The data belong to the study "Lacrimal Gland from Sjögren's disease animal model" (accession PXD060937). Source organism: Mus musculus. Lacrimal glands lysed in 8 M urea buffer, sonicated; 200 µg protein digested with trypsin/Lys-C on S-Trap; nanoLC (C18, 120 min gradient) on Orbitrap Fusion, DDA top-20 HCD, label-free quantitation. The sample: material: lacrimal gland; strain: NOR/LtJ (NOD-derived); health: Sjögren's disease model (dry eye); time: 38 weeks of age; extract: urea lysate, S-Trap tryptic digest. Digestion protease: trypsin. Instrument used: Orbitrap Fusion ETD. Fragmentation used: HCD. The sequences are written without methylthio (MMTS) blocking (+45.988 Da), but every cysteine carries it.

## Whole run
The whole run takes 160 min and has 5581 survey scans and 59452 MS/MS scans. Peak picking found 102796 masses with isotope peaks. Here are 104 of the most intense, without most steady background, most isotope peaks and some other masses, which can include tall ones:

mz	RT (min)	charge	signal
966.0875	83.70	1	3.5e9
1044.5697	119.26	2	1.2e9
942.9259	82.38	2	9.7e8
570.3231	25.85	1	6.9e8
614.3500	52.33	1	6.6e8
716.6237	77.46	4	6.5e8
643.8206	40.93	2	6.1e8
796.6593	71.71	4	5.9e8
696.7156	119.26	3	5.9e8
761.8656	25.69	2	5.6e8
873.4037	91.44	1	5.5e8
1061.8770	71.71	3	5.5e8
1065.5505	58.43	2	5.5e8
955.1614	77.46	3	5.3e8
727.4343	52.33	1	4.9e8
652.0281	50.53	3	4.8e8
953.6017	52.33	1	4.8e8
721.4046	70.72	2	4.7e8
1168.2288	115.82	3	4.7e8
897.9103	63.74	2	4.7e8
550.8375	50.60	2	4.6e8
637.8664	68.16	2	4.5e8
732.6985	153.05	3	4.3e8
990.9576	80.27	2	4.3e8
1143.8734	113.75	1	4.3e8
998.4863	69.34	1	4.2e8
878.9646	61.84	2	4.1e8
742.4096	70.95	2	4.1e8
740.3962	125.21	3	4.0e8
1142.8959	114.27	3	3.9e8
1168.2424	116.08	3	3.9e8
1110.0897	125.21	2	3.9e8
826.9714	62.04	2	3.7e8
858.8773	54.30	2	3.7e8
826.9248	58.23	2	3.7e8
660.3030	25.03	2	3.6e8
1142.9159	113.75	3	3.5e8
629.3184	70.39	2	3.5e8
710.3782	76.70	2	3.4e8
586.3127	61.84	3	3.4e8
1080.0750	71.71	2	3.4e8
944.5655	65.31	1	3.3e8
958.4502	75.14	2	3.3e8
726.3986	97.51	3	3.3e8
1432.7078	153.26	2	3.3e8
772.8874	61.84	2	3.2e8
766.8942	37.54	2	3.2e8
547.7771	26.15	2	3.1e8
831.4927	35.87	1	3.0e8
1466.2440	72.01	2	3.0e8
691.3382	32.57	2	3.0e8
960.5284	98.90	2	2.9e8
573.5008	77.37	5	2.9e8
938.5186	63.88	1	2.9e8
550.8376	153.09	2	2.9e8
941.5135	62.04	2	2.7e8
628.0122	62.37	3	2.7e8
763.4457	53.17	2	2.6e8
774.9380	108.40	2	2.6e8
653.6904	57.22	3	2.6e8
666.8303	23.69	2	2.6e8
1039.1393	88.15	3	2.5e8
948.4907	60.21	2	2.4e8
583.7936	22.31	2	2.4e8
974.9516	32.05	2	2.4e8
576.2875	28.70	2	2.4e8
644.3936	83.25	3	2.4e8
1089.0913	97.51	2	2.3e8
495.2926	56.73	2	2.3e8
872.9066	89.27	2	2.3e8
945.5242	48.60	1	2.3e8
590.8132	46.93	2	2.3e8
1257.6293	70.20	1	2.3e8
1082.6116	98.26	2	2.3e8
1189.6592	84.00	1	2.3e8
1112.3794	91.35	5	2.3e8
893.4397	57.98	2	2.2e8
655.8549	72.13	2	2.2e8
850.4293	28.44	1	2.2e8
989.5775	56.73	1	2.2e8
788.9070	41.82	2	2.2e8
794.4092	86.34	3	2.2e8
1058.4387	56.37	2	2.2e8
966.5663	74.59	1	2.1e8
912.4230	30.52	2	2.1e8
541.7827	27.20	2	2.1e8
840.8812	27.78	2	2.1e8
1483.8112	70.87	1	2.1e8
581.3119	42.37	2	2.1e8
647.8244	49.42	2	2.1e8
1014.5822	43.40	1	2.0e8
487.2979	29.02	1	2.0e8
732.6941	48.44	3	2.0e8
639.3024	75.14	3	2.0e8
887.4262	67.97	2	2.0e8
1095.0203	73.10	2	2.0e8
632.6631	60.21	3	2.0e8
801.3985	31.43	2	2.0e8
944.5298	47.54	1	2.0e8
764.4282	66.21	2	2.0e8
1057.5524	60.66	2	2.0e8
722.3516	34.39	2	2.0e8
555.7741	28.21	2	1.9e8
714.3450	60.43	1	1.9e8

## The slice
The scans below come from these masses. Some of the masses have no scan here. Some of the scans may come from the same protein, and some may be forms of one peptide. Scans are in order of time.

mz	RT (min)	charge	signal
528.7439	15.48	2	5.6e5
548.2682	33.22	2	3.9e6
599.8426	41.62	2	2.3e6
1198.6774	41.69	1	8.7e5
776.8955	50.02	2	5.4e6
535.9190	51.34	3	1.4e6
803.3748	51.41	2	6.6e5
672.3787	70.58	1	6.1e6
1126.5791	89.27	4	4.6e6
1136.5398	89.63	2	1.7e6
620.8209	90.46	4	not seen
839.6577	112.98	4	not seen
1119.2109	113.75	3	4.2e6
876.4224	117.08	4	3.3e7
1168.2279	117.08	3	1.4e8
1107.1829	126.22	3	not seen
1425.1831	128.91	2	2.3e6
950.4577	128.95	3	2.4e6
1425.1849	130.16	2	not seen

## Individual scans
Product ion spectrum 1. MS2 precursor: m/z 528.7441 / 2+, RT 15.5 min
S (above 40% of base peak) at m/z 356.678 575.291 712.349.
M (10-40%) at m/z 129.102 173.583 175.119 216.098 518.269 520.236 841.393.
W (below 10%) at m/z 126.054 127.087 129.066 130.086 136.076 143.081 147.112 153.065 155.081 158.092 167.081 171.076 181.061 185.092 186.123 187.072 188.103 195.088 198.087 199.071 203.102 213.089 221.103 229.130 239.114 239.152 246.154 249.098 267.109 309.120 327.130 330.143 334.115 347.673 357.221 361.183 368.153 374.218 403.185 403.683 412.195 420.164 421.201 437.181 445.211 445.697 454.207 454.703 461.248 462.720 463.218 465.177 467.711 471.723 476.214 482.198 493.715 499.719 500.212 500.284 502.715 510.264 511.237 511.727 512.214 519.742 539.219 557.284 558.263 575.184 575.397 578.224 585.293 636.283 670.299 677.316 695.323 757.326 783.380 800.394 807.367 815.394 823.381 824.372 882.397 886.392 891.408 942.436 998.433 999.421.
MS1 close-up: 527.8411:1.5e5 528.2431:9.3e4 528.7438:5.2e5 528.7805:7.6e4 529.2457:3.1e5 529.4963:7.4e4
Top candidate: NTEHGGSQAR
Match confidence: near certain, 99%
Protein: Protein transport protein Sec23B (Sec23b, Q9D662)
Peaks accounted for:
ion	m/z
y1-NH3	158.092
y1	175.119
a2	188.103
internal-HG	195.088
b2-H2O	198.087
b2-NH3	199.071
b2	216.098
y2-NH3	229.130
internal-EH-CO	239.114
y2	246.154
internal-EH-H2O	249.098
internal-EH	267.109
b3-H2O	327.130
internal-GGSQ	330.143
y7-H2O^2	347.673
y7^2	356.678
y3	374.218
y8-H2O^2	412.195
y8^2	421.201
a4	454.207
y4	461.248
y9-H2O^2	462.720
b4-NH3	465.177
y9^2	471.723
b4	482.198
y5	518.269
precursor-H2O^2	519.742
precursor-NH3^2	520.236
b5	539.219
y6-H2O	557.284
y6-NH3	558.263
y6	575.291
b6-H2O	578.224
y7-NH3	695.323
y7	712.349
y8-H2O	823.381
y8-NH3	824.372
y8	841.393
y9	942.436

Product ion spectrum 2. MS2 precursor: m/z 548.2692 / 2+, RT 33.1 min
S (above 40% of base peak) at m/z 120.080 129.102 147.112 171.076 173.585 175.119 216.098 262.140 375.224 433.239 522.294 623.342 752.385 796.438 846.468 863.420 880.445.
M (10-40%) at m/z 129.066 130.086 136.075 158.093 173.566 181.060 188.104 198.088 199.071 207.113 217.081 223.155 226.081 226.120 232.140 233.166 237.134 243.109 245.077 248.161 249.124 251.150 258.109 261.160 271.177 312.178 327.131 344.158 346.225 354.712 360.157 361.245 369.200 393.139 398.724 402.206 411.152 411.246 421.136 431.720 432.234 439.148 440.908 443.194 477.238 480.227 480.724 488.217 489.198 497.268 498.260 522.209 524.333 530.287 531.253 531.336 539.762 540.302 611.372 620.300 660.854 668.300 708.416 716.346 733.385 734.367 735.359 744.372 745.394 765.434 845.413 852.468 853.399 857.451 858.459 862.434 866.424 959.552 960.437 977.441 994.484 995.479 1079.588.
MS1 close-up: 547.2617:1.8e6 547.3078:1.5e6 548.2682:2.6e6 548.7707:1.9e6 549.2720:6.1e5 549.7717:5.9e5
Top candidate: TNQETFLDK
Match confidence: near certain, 99%
Protein: Exocrine gland secreted peptide 6 (Esp6, A0A3B2WD20)
Peaks accounted for:
ion	m/z
immonium F	120.080
y1-H2O	129.102
y1-NH3	130.086
y1	147.112
a2	188.104
b2-H2O	198.088
b2-NH3	199.071
b2	216.098
y2	262.140
y5^2	312.178
b3-NH3	327.131
b3	344.158
y3	375.224
y7-H2O^2	431.720
internal-TFLD	477.238
y4	522.294
precursor-NH3^2	539.762
y5	623.342
y6-H2O	734.367
y6-NH3	735.359
y6	752.385
y7-H2O	862.434
y7-NH3	863.420
y7	880.445
y8	994.484

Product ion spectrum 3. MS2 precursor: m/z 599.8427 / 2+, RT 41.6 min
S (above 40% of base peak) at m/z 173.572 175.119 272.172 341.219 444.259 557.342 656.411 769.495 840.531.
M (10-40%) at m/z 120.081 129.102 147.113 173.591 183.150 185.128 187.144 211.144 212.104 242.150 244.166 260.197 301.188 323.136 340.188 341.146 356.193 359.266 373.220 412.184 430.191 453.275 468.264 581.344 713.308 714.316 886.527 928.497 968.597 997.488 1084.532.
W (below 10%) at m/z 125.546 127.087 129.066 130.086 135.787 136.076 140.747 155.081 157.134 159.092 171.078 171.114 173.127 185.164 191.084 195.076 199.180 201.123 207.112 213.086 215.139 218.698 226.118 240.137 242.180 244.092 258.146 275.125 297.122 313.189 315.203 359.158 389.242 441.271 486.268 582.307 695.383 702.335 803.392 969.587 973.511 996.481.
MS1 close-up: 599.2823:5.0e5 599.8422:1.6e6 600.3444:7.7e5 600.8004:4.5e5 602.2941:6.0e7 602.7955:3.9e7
Top candidate: ETQALVLAPTR
Match confidence: near certain, 99%
Protein: Eukaryotic initiation factor 4A-II (Eif4a2, P10630)
Peaks accounted for:
ion	m/z
y1	175.119
b2-H2O	213.086
internal-QAL	313.189
b3-H2O	341.146
y3-NH3	356.193
b3	359.158
y3	373.220
b4-H2O	412.184
b4	430.191
y4	444.259
y5	557.342
y6	656.411
y7	769.495
y8	840.531
y9	968.597

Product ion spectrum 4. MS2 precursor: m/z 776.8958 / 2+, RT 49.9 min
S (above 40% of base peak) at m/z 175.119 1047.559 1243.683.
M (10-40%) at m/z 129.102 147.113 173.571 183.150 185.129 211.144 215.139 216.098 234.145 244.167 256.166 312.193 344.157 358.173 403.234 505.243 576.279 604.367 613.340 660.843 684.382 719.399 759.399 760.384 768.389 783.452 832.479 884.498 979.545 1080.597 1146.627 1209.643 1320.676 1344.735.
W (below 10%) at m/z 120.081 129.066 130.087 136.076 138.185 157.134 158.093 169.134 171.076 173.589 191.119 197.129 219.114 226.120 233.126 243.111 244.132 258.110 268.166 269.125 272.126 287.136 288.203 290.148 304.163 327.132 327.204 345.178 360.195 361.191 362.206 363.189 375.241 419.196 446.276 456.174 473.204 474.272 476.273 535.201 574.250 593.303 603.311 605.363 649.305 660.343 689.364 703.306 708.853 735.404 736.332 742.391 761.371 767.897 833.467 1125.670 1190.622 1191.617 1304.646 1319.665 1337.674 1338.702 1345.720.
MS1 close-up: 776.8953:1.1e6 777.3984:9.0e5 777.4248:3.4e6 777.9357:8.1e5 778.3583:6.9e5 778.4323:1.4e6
Against scan 2, the neutral mass is about 457.25 Da heavier. The peaks in common include scan 2's b2, b3 and y1. Shifted by that mass: that scan's y2 to 719.399 (y6 here), y3 to 832.479 (y7 here), y4 to 979.545 (y8 here), y5 to 1080.597 (y9 here), y6 to 1209.643 (y10 here).
Top candidate: TNQETFLDKIESK
Match confidence: near certain, 99%
Protein: Exocrine gland secreted peptide 6 (Esp6, A0A3B2WD20)
Peaks accounted for:
ion	m/z
immonium F	120.081
y1-H2O	129.102
y1-NH3	130.087
y1	147.113
b2	216.098
y2	234.145
b3-NH3	327.132
b3	344.157
y3-H2O	345.178
y6^2	360.195
internal-TFL	362.206
y3	363.189
b4-NH3	456.174
b4	473.204
y4	476.273
b5	574.250
y5	604.367
y11-H2O^2	660.343
y11-NH3^2	660.843
b6-H2O	703.306
y6	719.399
precursor-H2O^2	767.897
precursor-NH3^2	768.389
y7	832.479
y8	979.545
y9	1080.597
b10	1190.622
y10-H2O	1191.617
y10	1209.643
b11	1319.665
y11-NH3	1320.676

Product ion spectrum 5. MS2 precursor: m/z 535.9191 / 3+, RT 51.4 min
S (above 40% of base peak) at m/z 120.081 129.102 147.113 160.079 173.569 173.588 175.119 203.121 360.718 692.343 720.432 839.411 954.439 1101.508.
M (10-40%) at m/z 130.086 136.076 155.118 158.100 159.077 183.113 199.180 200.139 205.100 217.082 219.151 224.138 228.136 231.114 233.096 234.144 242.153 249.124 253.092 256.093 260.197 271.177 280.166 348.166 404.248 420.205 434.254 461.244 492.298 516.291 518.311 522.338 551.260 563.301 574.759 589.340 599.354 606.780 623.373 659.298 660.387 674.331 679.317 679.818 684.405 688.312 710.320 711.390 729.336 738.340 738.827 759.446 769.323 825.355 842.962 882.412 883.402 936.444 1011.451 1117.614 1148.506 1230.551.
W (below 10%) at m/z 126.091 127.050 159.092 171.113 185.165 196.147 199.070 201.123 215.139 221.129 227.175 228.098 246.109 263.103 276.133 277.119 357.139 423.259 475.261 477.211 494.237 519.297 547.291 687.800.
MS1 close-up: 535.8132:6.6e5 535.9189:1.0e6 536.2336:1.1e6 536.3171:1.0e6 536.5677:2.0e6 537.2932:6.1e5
Top candidate: MVQVHELSCEGISK
Match confidence: near certain, 99%
Protein: Protein transport protein Sec23B (Sec23b, Q9D662)
Peaks accounted for:
ion	m/z
y1-H2O	129.102
y1-NH3	130.086
y1	147.113
a2	203.121
b2	231.114
y2	234.144
y4	404.248
y10^2	574.759
y12-H2O^2	679.317
y12-NH3^2	679.818
y12^2	688.312
y13-NH3^2	729.336
y7	769.323
y8	882.412
y9	1011.451
y10	1148.506
y11-NH3	1230.551
Likely interfering peptide: MTGSEFDFEEMKR (3+), giving y1 175.119, b2 233.096, y3 434.254, y5 692.343, y6 839.411, y7 954.439, y8 1101.508

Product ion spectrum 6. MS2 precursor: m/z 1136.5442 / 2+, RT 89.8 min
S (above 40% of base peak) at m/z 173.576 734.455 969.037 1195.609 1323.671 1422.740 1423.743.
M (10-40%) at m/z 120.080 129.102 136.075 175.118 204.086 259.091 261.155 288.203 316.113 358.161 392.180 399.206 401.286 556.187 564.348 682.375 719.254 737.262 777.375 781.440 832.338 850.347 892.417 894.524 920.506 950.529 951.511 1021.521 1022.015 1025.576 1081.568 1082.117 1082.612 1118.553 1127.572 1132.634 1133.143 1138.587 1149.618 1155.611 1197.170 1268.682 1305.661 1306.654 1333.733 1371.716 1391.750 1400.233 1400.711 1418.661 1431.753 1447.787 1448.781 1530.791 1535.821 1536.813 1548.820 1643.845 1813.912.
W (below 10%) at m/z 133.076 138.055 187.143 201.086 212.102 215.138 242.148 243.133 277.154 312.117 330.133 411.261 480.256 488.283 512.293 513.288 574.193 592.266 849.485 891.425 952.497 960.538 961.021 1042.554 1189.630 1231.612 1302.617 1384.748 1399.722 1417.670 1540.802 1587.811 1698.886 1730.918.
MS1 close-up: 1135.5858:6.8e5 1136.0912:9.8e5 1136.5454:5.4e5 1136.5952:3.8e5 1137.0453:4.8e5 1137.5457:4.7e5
Top candidate: EEAEDYLVQGGMTDGLYLLR
Match confidence: near certain, 99%
Protein: Tyrosine-protein kinase SYK (Syk, P48025)
Peaks accounted for:
ion	m/z
immonium Y	136.075
y1	175.118
b2	259.091
y2	288.203
b3-H2O	312.117
internal-AED	316.113
b3	330.133
internal-DYL	392.180
y3	401.286
b5-H2O	556.187
y4	564.348
b5	574.193
b6-H2O	719.254
y6	734.455
b6	737.262
b7-H2O	832.338
y7	849.485
b7	850.347
y8	950.529
y9	1081.568
y10	1138.587
y11	1195.609
y12-H2O	1305.661
y12-NH3	1306.654
y12	1323.671
y13	1422.740
y13 M+1	1423.743
y14	1535.821
y14 M+1	1536.813
y15	1698.886
y16	1813.912

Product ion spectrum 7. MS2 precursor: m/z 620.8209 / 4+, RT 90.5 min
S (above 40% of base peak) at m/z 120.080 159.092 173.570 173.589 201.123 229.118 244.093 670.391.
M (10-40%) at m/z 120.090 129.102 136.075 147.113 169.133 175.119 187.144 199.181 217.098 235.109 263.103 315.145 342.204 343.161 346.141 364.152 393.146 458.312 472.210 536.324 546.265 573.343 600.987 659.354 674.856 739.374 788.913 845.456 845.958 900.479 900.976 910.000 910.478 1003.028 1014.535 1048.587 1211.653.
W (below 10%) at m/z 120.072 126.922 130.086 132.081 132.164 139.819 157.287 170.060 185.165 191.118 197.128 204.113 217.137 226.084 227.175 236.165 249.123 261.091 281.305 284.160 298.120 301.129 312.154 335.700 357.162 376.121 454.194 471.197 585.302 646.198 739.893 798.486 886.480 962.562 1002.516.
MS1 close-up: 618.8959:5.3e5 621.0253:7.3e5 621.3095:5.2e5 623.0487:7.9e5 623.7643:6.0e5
Top candidate: FDTLWQLVEHYSYKPDGLLR
Match confidence: near certain, 99%
Protein: Tyrosine-protein kinase SYK (Syk, P48025)
Peaks accounted for:
ion	m/z
immonium F	120.080
immonium Y	136.075
immonium W	159.092
y1	175.119
internal-LL-CO	199.181
internal-VE-CO	201.123
internal-LL	227.175
internal-VE	229.118
a2	235.109
b2	263.103
internal-HY	301.129
internal-WQ	315.145
y6^2	335.700
internal-LVE	342.204
b3-H2O	346.141
b3	364.152
y4	458.312
y5	573.343
y6	670.391
y11^2	674.856
y12^2	739.374
y13^2	788.913
y7	798.486
y14^2	845.456
y14^2 M+1	845.958
y15-H2O^2	900.479
y15-NH3^2	900.976
y16^2	1002.516
y9	1048.587
y10	1211.653

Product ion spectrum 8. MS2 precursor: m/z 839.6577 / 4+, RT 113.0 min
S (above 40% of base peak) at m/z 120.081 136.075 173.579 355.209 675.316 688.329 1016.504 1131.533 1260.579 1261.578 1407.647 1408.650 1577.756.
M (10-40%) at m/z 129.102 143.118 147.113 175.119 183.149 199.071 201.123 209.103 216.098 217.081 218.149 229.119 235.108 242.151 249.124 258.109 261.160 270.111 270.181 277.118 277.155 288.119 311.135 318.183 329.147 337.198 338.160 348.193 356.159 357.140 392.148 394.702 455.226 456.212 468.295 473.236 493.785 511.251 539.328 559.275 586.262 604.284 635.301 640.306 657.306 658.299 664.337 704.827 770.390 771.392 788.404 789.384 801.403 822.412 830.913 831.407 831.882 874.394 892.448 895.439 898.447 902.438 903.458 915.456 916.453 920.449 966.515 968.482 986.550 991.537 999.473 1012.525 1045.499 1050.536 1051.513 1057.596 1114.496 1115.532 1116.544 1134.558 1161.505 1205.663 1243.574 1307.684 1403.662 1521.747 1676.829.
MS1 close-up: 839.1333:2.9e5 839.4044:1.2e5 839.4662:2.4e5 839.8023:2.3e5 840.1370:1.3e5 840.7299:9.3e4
Top candidate: QSSAVMALQEASEAYLVGLFEDTNLCAIHAK
Match confidence: near certain, 99%
Protein: Histone H3.2 (H3c2, P84228)
Peaks accounted for:
ion	m/z
immonium F	120.081
y1-H2O	129.102
immonium Y	136.075
y1	147.113
b2-NH3	199.071
y2-NH3	201.123
internal-HA	209.103
b2	216.098
internal-SE	217.081
y2	218.149
internal-AY	235.108
internal-LQ	242.151
internal-FE-CO	249.124
internal-QE	258.109
internal-LF	261.160
internal-EAS-H2O	270.111
internal-LVG	270.181
internal-FE	277.118
internal-YL	277.155
internal-EAS	288.119
internal-QEA-H2O	311.135
internal-GLF	318.183
internal-QEA	329.147
y3-H2O	337.198
internal-AYL	348.193
y3	355.209
b4-H2O	356.159
b4-NH3	357.140
internal-FED	392.148
b5-H2O	455.226
b5-NH3	456.212
y4	468.295
b5	473.236
y5	539.328
b6-H2O	586.262
b6	604.284
b7-H2O	657.306
b7-NH3	658.299
b7	675.316
y6	688.329
b8-H2O	770.390
b8	788.404
y14^2	789.384
y7	801.403
y16^2	895.439
b9-H2O	898.447
y8	915.456
b9	916.453
y17-NH3^2	968.482
y9-NH3	999.473
y9	1016.504
b10	1045.499
y10-NH3	1114.496
b11	1116.544
y10	1131.533
y11	1260.579
y11 M+1	1261.578
b14	1403.662
y12	1407.647
y12 M+1	1408.650
y14	1577.756
y15	1676.829

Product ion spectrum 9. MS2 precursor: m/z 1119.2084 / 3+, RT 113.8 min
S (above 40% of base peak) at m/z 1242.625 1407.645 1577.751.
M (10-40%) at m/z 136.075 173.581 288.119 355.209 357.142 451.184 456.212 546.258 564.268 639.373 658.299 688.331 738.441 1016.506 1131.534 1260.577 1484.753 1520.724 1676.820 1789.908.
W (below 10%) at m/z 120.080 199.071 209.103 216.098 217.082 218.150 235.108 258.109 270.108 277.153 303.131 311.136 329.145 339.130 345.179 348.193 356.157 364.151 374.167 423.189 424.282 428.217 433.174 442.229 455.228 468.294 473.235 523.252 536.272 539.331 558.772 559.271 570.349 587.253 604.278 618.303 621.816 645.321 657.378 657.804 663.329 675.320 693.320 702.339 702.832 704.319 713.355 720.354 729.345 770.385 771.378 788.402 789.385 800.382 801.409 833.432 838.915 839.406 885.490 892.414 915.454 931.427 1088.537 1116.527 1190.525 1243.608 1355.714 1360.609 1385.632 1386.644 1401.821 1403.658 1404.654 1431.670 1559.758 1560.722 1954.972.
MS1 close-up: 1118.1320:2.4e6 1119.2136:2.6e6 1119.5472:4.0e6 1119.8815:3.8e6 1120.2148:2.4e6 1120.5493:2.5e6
Same neutral mass as scan 8, in a different charge state. The peaks in common include scan 8's y8, y9, y10, y11, y12, y14, y14^2 and y15.
Top candidate: QSSAVMALQEASEAYLVGLFEDTNLCAIHAK
Match confidence: near certain, 99%
Protein: Histone H3.2 (H3c2, P84228)
Peaks accounted for:
ion	m/z
immonium F	120.080
immonium Y	136.075
b2-NH3	199.071
internal-HA	209.103
b2	216.098
internal-SE	217.082
y2	218.150
internal-AY	235.108
internal-QE	258.109
internal-EAS-H2O	270.108
internal-YL	277.153
internal-EAS	288.119
b3	303.131
internal-QEA-H2O	311.136
internal-QEA	329.145
internal-SSAV	345.179
internal-AYL	348.193
y3	355.209
b4-H2O	356.157
b4-NH3	357.142
internal-EAY	364.151
b4	374.167
internal-ALQE	442.229
internal-SEAY	451.184
b5-H2O	455.228
b5-NH3	456.212
y4	468.294
b5	473.235
y5	539.331
b6-NH3	587.253
b6	604.278
b7	675.320
y6	688.331
y12^2	704.319
b8-H2O	770.385
b8-NH3	771.378
b8	788.402
y14^2	789.385
y7	801.409
y15^2	838.915
y8	915.454
y9	1016.506
a11	1088.537
b11	1116.527
y10	1131.534
y11	1260.577
b14-H2O	1385.632
b14-H2O M+1	1386.644
b14	1403.658
b14 M+1	1404.654
y12	1407.645
y13	1520.724
y14-H2O	1559.758
y14-NH3	1560.722
y14	1577.751
y15	1676.820
y16	1789.908

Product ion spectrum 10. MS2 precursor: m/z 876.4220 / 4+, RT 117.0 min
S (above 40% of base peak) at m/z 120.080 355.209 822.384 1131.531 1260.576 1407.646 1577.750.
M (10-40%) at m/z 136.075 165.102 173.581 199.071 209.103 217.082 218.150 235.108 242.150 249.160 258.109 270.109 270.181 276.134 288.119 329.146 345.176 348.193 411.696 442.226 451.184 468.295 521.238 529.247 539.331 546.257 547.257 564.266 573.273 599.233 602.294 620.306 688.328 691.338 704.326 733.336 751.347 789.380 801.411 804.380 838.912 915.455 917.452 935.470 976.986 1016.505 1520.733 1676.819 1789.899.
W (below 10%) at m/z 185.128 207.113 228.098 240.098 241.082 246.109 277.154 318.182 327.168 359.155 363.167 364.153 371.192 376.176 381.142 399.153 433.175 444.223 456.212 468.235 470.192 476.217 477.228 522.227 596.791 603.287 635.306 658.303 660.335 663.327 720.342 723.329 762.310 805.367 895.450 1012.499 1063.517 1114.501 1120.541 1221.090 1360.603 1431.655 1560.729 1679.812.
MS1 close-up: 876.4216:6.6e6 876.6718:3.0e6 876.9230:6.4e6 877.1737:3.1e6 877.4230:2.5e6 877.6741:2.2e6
Relative to scan 9, the neutral mass is about 147.06 Da heavier. Recurring here: that scan's y12, y12^2, y13, y14, y14^2, y15, y15^2 and y16. Moved by the same mass: scan 9's b5 to 620.306 (b6 here), b6 to 751.347 (b7 here), b7 to 822.384 (b8 here), b8 to 935.470 (b9 here).
Top candidate: FQSSAVMALQEASEAYLVGLFEDTNLCAIHAK
Match confidence: near certain, 99%
Protein: Histone H3.2 (H3c2, P84228)
Peaks accounted for:
ion	m/z
immonium F	120.080
immonium Y	136.075
internal-AL	185.128
internal-SE-H2O	199.071
internal-AY-CO	207.113
internal-HA	209.103
internal-SE	217.082
y2	218.150
internal-SSA-H2O	228.098
internal-AY	235.108
internal-QE-H2O	240.098
internal-LQ	242.150
internal-SSA	246.109
internal-YL-CO	249.160
internal-QE	258.109
internal-EAS-H2O	270.109
internal-LVG	270.181
b2	276.134
internal-YL	277.154
internal-EAS	288.119
internal-GLF	318.182
internal-QEA	329.146
internal-SSAV	345.176
internal-AYL	348.193
y3	355.209
internal-ASEA	359.155
b3	363.167
internal-EAY	364.153
internal-LQE	371.192
b4-NH3	433.175
internal-SEAY	451.184
y4	468.295
b5	521.238
y5	539.331
b6-H2O	602.294
b6	620.306
y6	688.328
y12^2	704.326
b7-H2O	733.336
b7	751.347
y14^2	789.380
y7	801.411
b8-H2O	804.380
b8	822.384
y15^2	838.912
y16^2	895.450
y8	915.455
b9-H2O	917.452
b9	935.470
y17^2	976.986
y18^2	1012.499
y9	1016.505
b10	1063.517
y10-NH3	1114.501
y20^2	1120.541
y10	1131.531
y11	1260.576
y12	1407.646
y13	1520.733
y14-NH3	1560.729
y14	1577.750
y15	1676.819
y16	1789.899

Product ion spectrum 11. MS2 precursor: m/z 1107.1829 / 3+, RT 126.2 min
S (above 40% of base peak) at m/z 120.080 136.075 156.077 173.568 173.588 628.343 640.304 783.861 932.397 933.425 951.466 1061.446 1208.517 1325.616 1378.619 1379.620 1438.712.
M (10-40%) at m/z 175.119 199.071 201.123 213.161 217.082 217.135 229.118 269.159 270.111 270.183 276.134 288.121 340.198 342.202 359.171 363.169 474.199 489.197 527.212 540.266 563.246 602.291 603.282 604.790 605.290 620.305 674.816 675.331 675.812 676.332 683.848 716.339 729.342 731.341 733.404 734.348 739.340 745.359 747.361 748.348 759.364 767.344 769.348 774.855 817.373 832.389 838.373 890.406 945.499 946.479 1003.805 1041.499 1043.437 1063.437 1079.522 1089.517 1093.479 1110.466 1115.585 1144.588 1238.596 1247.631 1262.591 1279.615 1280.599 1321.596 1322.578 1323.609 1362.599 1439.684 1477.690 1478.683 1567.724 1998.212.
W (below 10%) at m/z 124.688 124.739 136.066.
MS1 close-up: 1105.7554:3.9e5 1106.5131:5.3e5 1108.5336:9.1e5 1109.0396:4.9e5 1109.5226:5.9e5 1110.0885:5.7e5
Relative to scan 10, this peptide measures about 183.13 Da lighter. Shared peaks include scan 10's b2, b3 and b6.
Top candidate: FQSSAVM(+15.99)ALQEASEAYLVGLFEDTNLCAIH
Match confidence: near certain, 99%
Protein: Histone H3.2 (H3c2, P84228)
Peaks accounted for:
ion	m/z
immonium F	120.080
immonium Y	136.075
y1	156.077
y2	269.159
internal-EAS-H2O	270.111
internal-LVG	270.183
b2	276.134
internal-EAS	288.121
y3	340.198
b3	363.169
y4	489.197
y5	602.291
b6-NH3	603.282
b6	620.305
y13^2	739.340
b7	767.344
y7	817.373
b8	838.373
y8	932.397
b9	951.466
y9-H2O	1043.437
y9	1061.446
b10	1079.522
y10	1208.517
b12-NH3	1262.591
b12	1279.615
y11	1321.596
y12	1378.619
y12 M+1	1379.620
y13	1477.690
y13 M+1	1478.683

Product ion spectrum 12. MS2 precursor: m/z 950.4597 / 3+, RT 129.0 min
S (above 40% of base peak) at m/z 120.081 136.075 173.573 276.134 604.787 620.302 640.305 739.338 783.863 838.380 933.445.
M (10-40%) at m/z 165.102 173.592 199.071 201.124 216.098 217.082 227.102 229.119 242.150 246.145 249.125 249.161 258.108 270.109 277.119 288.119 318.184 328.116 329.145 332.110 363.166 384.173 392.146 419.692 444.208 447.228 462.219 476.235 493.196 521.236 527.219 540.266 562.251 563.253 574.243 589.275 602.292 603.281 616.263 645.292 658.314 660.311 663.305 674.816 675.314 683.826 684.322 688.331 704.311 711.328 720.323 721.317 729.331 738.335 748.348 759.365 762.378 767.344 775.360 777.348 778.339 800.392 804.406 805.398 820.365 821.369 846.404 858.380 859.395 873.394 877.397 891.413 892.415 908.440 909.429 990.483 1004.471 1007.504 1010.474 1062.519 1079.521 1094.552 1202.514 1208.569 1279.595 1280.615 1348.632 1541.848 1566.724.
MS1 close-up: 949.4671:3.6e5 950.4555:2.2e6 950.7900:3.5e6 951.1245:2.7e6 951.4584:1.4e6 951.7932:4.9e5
Against scan 11, the neutral mass is about 470.17 Da lighter. Recurring here: scan 11's b2, b3, b6, b7, b8, b10 and b12. Moved by the same mass: that scan's y8 to 462.219 (y4 here), y10 to 738.335 (y6 here), y12 to 908.440 (y8 here), y13 to 1007.504 (y9 here).
Top candidate: FQSSAVM(+15.99)ALQEASEAYLVGLFEDTNL
Match confidence: near certain, 99%
Protein: Histone H3.2 (H3c2, P84228)
Peaks accounted for:
ion	m/z
immonium F	120.081
immonium Y	136.075
y2-NH3	229.119
y2	246.145
internal-EAS-H2O	270.109
b2	276.134
internal-EAS	288.119
internal-GLF	318.184
internal-QEA	329.145
b3	363.166
internal-FED	392.146
y4-H2O	444.208
internal-GLFE	447.228
y4	462.219
internal-FEDT	493.196
b5	521.236
y5-NH3	574.243
b6-H2O	602.292
b6-NH3	603.281
b6	620.302
y6-H2O	720.323
y6-NH3	721.317
y6	738.335
b7	767.344
b8-H2O	820.365
b8	838.380
y8-NH3	891.413
y8-NH3 M+1	892.415
y8	908.440
b9-H2O	933.445
y9-NH3	990.483
y9	1007.504
b10	1079.521
b11	1208.569
b12	1279.595
b13-H2O	1348.632
b15	1566.724

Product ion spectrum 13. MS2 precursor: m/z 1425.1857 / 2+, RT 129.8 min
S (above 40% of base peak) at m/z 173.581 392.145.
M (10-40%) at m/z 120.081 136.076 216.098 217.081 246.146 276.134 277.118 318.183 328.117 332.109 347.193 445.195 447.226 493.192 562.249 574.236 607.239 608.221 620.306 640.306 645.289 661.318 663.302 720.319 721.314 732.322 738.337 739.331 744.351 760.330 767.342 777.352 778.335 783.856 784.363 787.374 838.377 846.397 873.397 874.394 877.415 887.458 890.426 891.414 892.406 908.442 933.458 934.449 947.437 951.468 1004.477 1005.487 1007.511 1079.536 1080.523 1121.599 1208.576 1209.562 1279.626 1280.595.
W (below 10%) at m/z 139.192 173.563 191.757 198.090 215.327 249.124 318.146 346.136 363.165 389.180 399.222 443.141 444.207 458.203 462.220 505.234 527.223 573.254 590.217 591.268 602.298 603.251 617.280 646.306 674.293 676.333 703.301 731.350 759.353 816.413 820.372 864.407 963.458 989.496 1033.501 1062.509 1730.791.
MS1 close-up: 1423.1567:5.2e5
The same neutral mass as scan 12, at another charge. The peaks in common include that scan's b8, b10, b11, y2, y4, y6, y8 and y9.
Top candidate: FQSSAVM(+15.99)ALQEASEAYLVGLFEDTNL
Match confidence: near certain, 99%
Protein: Histone H3.2 (H3c2, P84228)
Peaks accounted for:
ion	m/z
immonium F	120.081
immonium Y	136.076
y2	246.146
b2	276.134
internal-GLF	318.183
b3-NH3	346.136
y3	347.193
b3	363.165
internal-FED	392.145
y4-H2O	444.207
y4-NH3	445.195
internal-GLFE	447.226
y4	462.220
internal-FEDT	493.192
internal-LFED	505.234
y5-H2O	573.254
y5-NH3	574.236
y5	591.268
b6-H2O	602.298
b6	620.306
y6-H2O	720.319
y6-NH3	721.314
y6	738.337
b7	767.342
b8-H2O	820.372
b8	838.377
y8-H2O	890.426
y8-NH3	891.414
y8	908.442
b9-H2O	933.458
b9-NH3	934.449
b9	951.468
y9-H2O	989.496
y9	1007.511
b10-NH3	1062.509
b10	1079.536
b11	1208.576

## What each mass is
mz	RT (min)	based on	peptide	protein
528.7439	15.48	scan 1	NTEHGGSQAR	Sec23b
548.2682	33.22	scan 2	TNQETFLDK	Esp6
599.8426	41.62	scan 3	ETQALVLAPTR	Eif4a2
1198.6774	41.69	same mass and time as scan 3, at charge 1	ETQALVLAPTR	Eif4a2
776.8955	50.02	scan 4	TNQETFLDKIESK	Esp6
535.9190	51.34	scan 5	MVQVHELSCEGISK	Sec23b
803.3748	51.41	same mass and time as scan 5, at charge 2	MVQVHELSCEGISK	Sec23b
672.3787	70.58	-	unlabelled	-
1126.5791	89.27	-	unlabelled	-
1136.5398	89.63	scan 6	EEAEDYLVQGGMTDGLYLLR	Syk
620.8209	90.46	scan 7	FDTLWQLVEHYSYKPDGLLR	Syk
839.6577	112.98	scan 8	QSSAVMALQEASEAYLVGLFEDTNLCAIHAK	H3c2
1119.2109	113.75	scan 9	QSSAVMALQEASEAYLVGLFEDTNLCAIHAK	H3c2
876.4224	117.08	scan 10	FQSSAVMALQEASEAYLVGLFEDTNLCAIHAK	H3c2
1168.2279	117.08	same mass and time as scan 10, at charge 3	FQSSAVMALQEASEAYLVGLFEDTNLCAIHAK	H3c2
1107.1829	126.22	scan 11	FQSSAVM(+15.99)ALQEASEAYLVGLFEDTNLCAIH	H3c2
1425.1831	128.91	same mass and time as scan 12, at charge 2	FQSSAVM(+15.99)ALQEASEAYLVGLFEDTNL	H3c2
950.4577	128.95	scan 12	FQSSAVM(+15.99)ALQEASEAYLVGLFEDTNL	H3c2
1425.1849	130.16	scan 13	FQSSAVM(+15.99)ALQEASEAYLVGLFEDTNL	H3c2

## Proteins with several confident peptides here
- Scans 1 and 5: 2 peptides of Protein transport protein Sec23B (Sec23b, Q9D662). These scans cover residues 172-185 and 709-718 of its 767 residues.
- Scans 2 and 4: 2 peptides of Exocrine gland secreted peptide 6 (Esp6, A0A3B2WD20). These scans cover residues 60-72 of its 156 residues.
- Scans 6 and 7: 2 peptides of Tyrosine-protein kinase SYK (Syk, P48025). These scans cover residues 22-41 and 233-252 of its 629 residues.
- Scans 8, 9, 10, 11, 12 and 13: 4 peptides of Histone H3.2 (H3c2, P84228). These scans cover residues 85-116 of its 136 residues.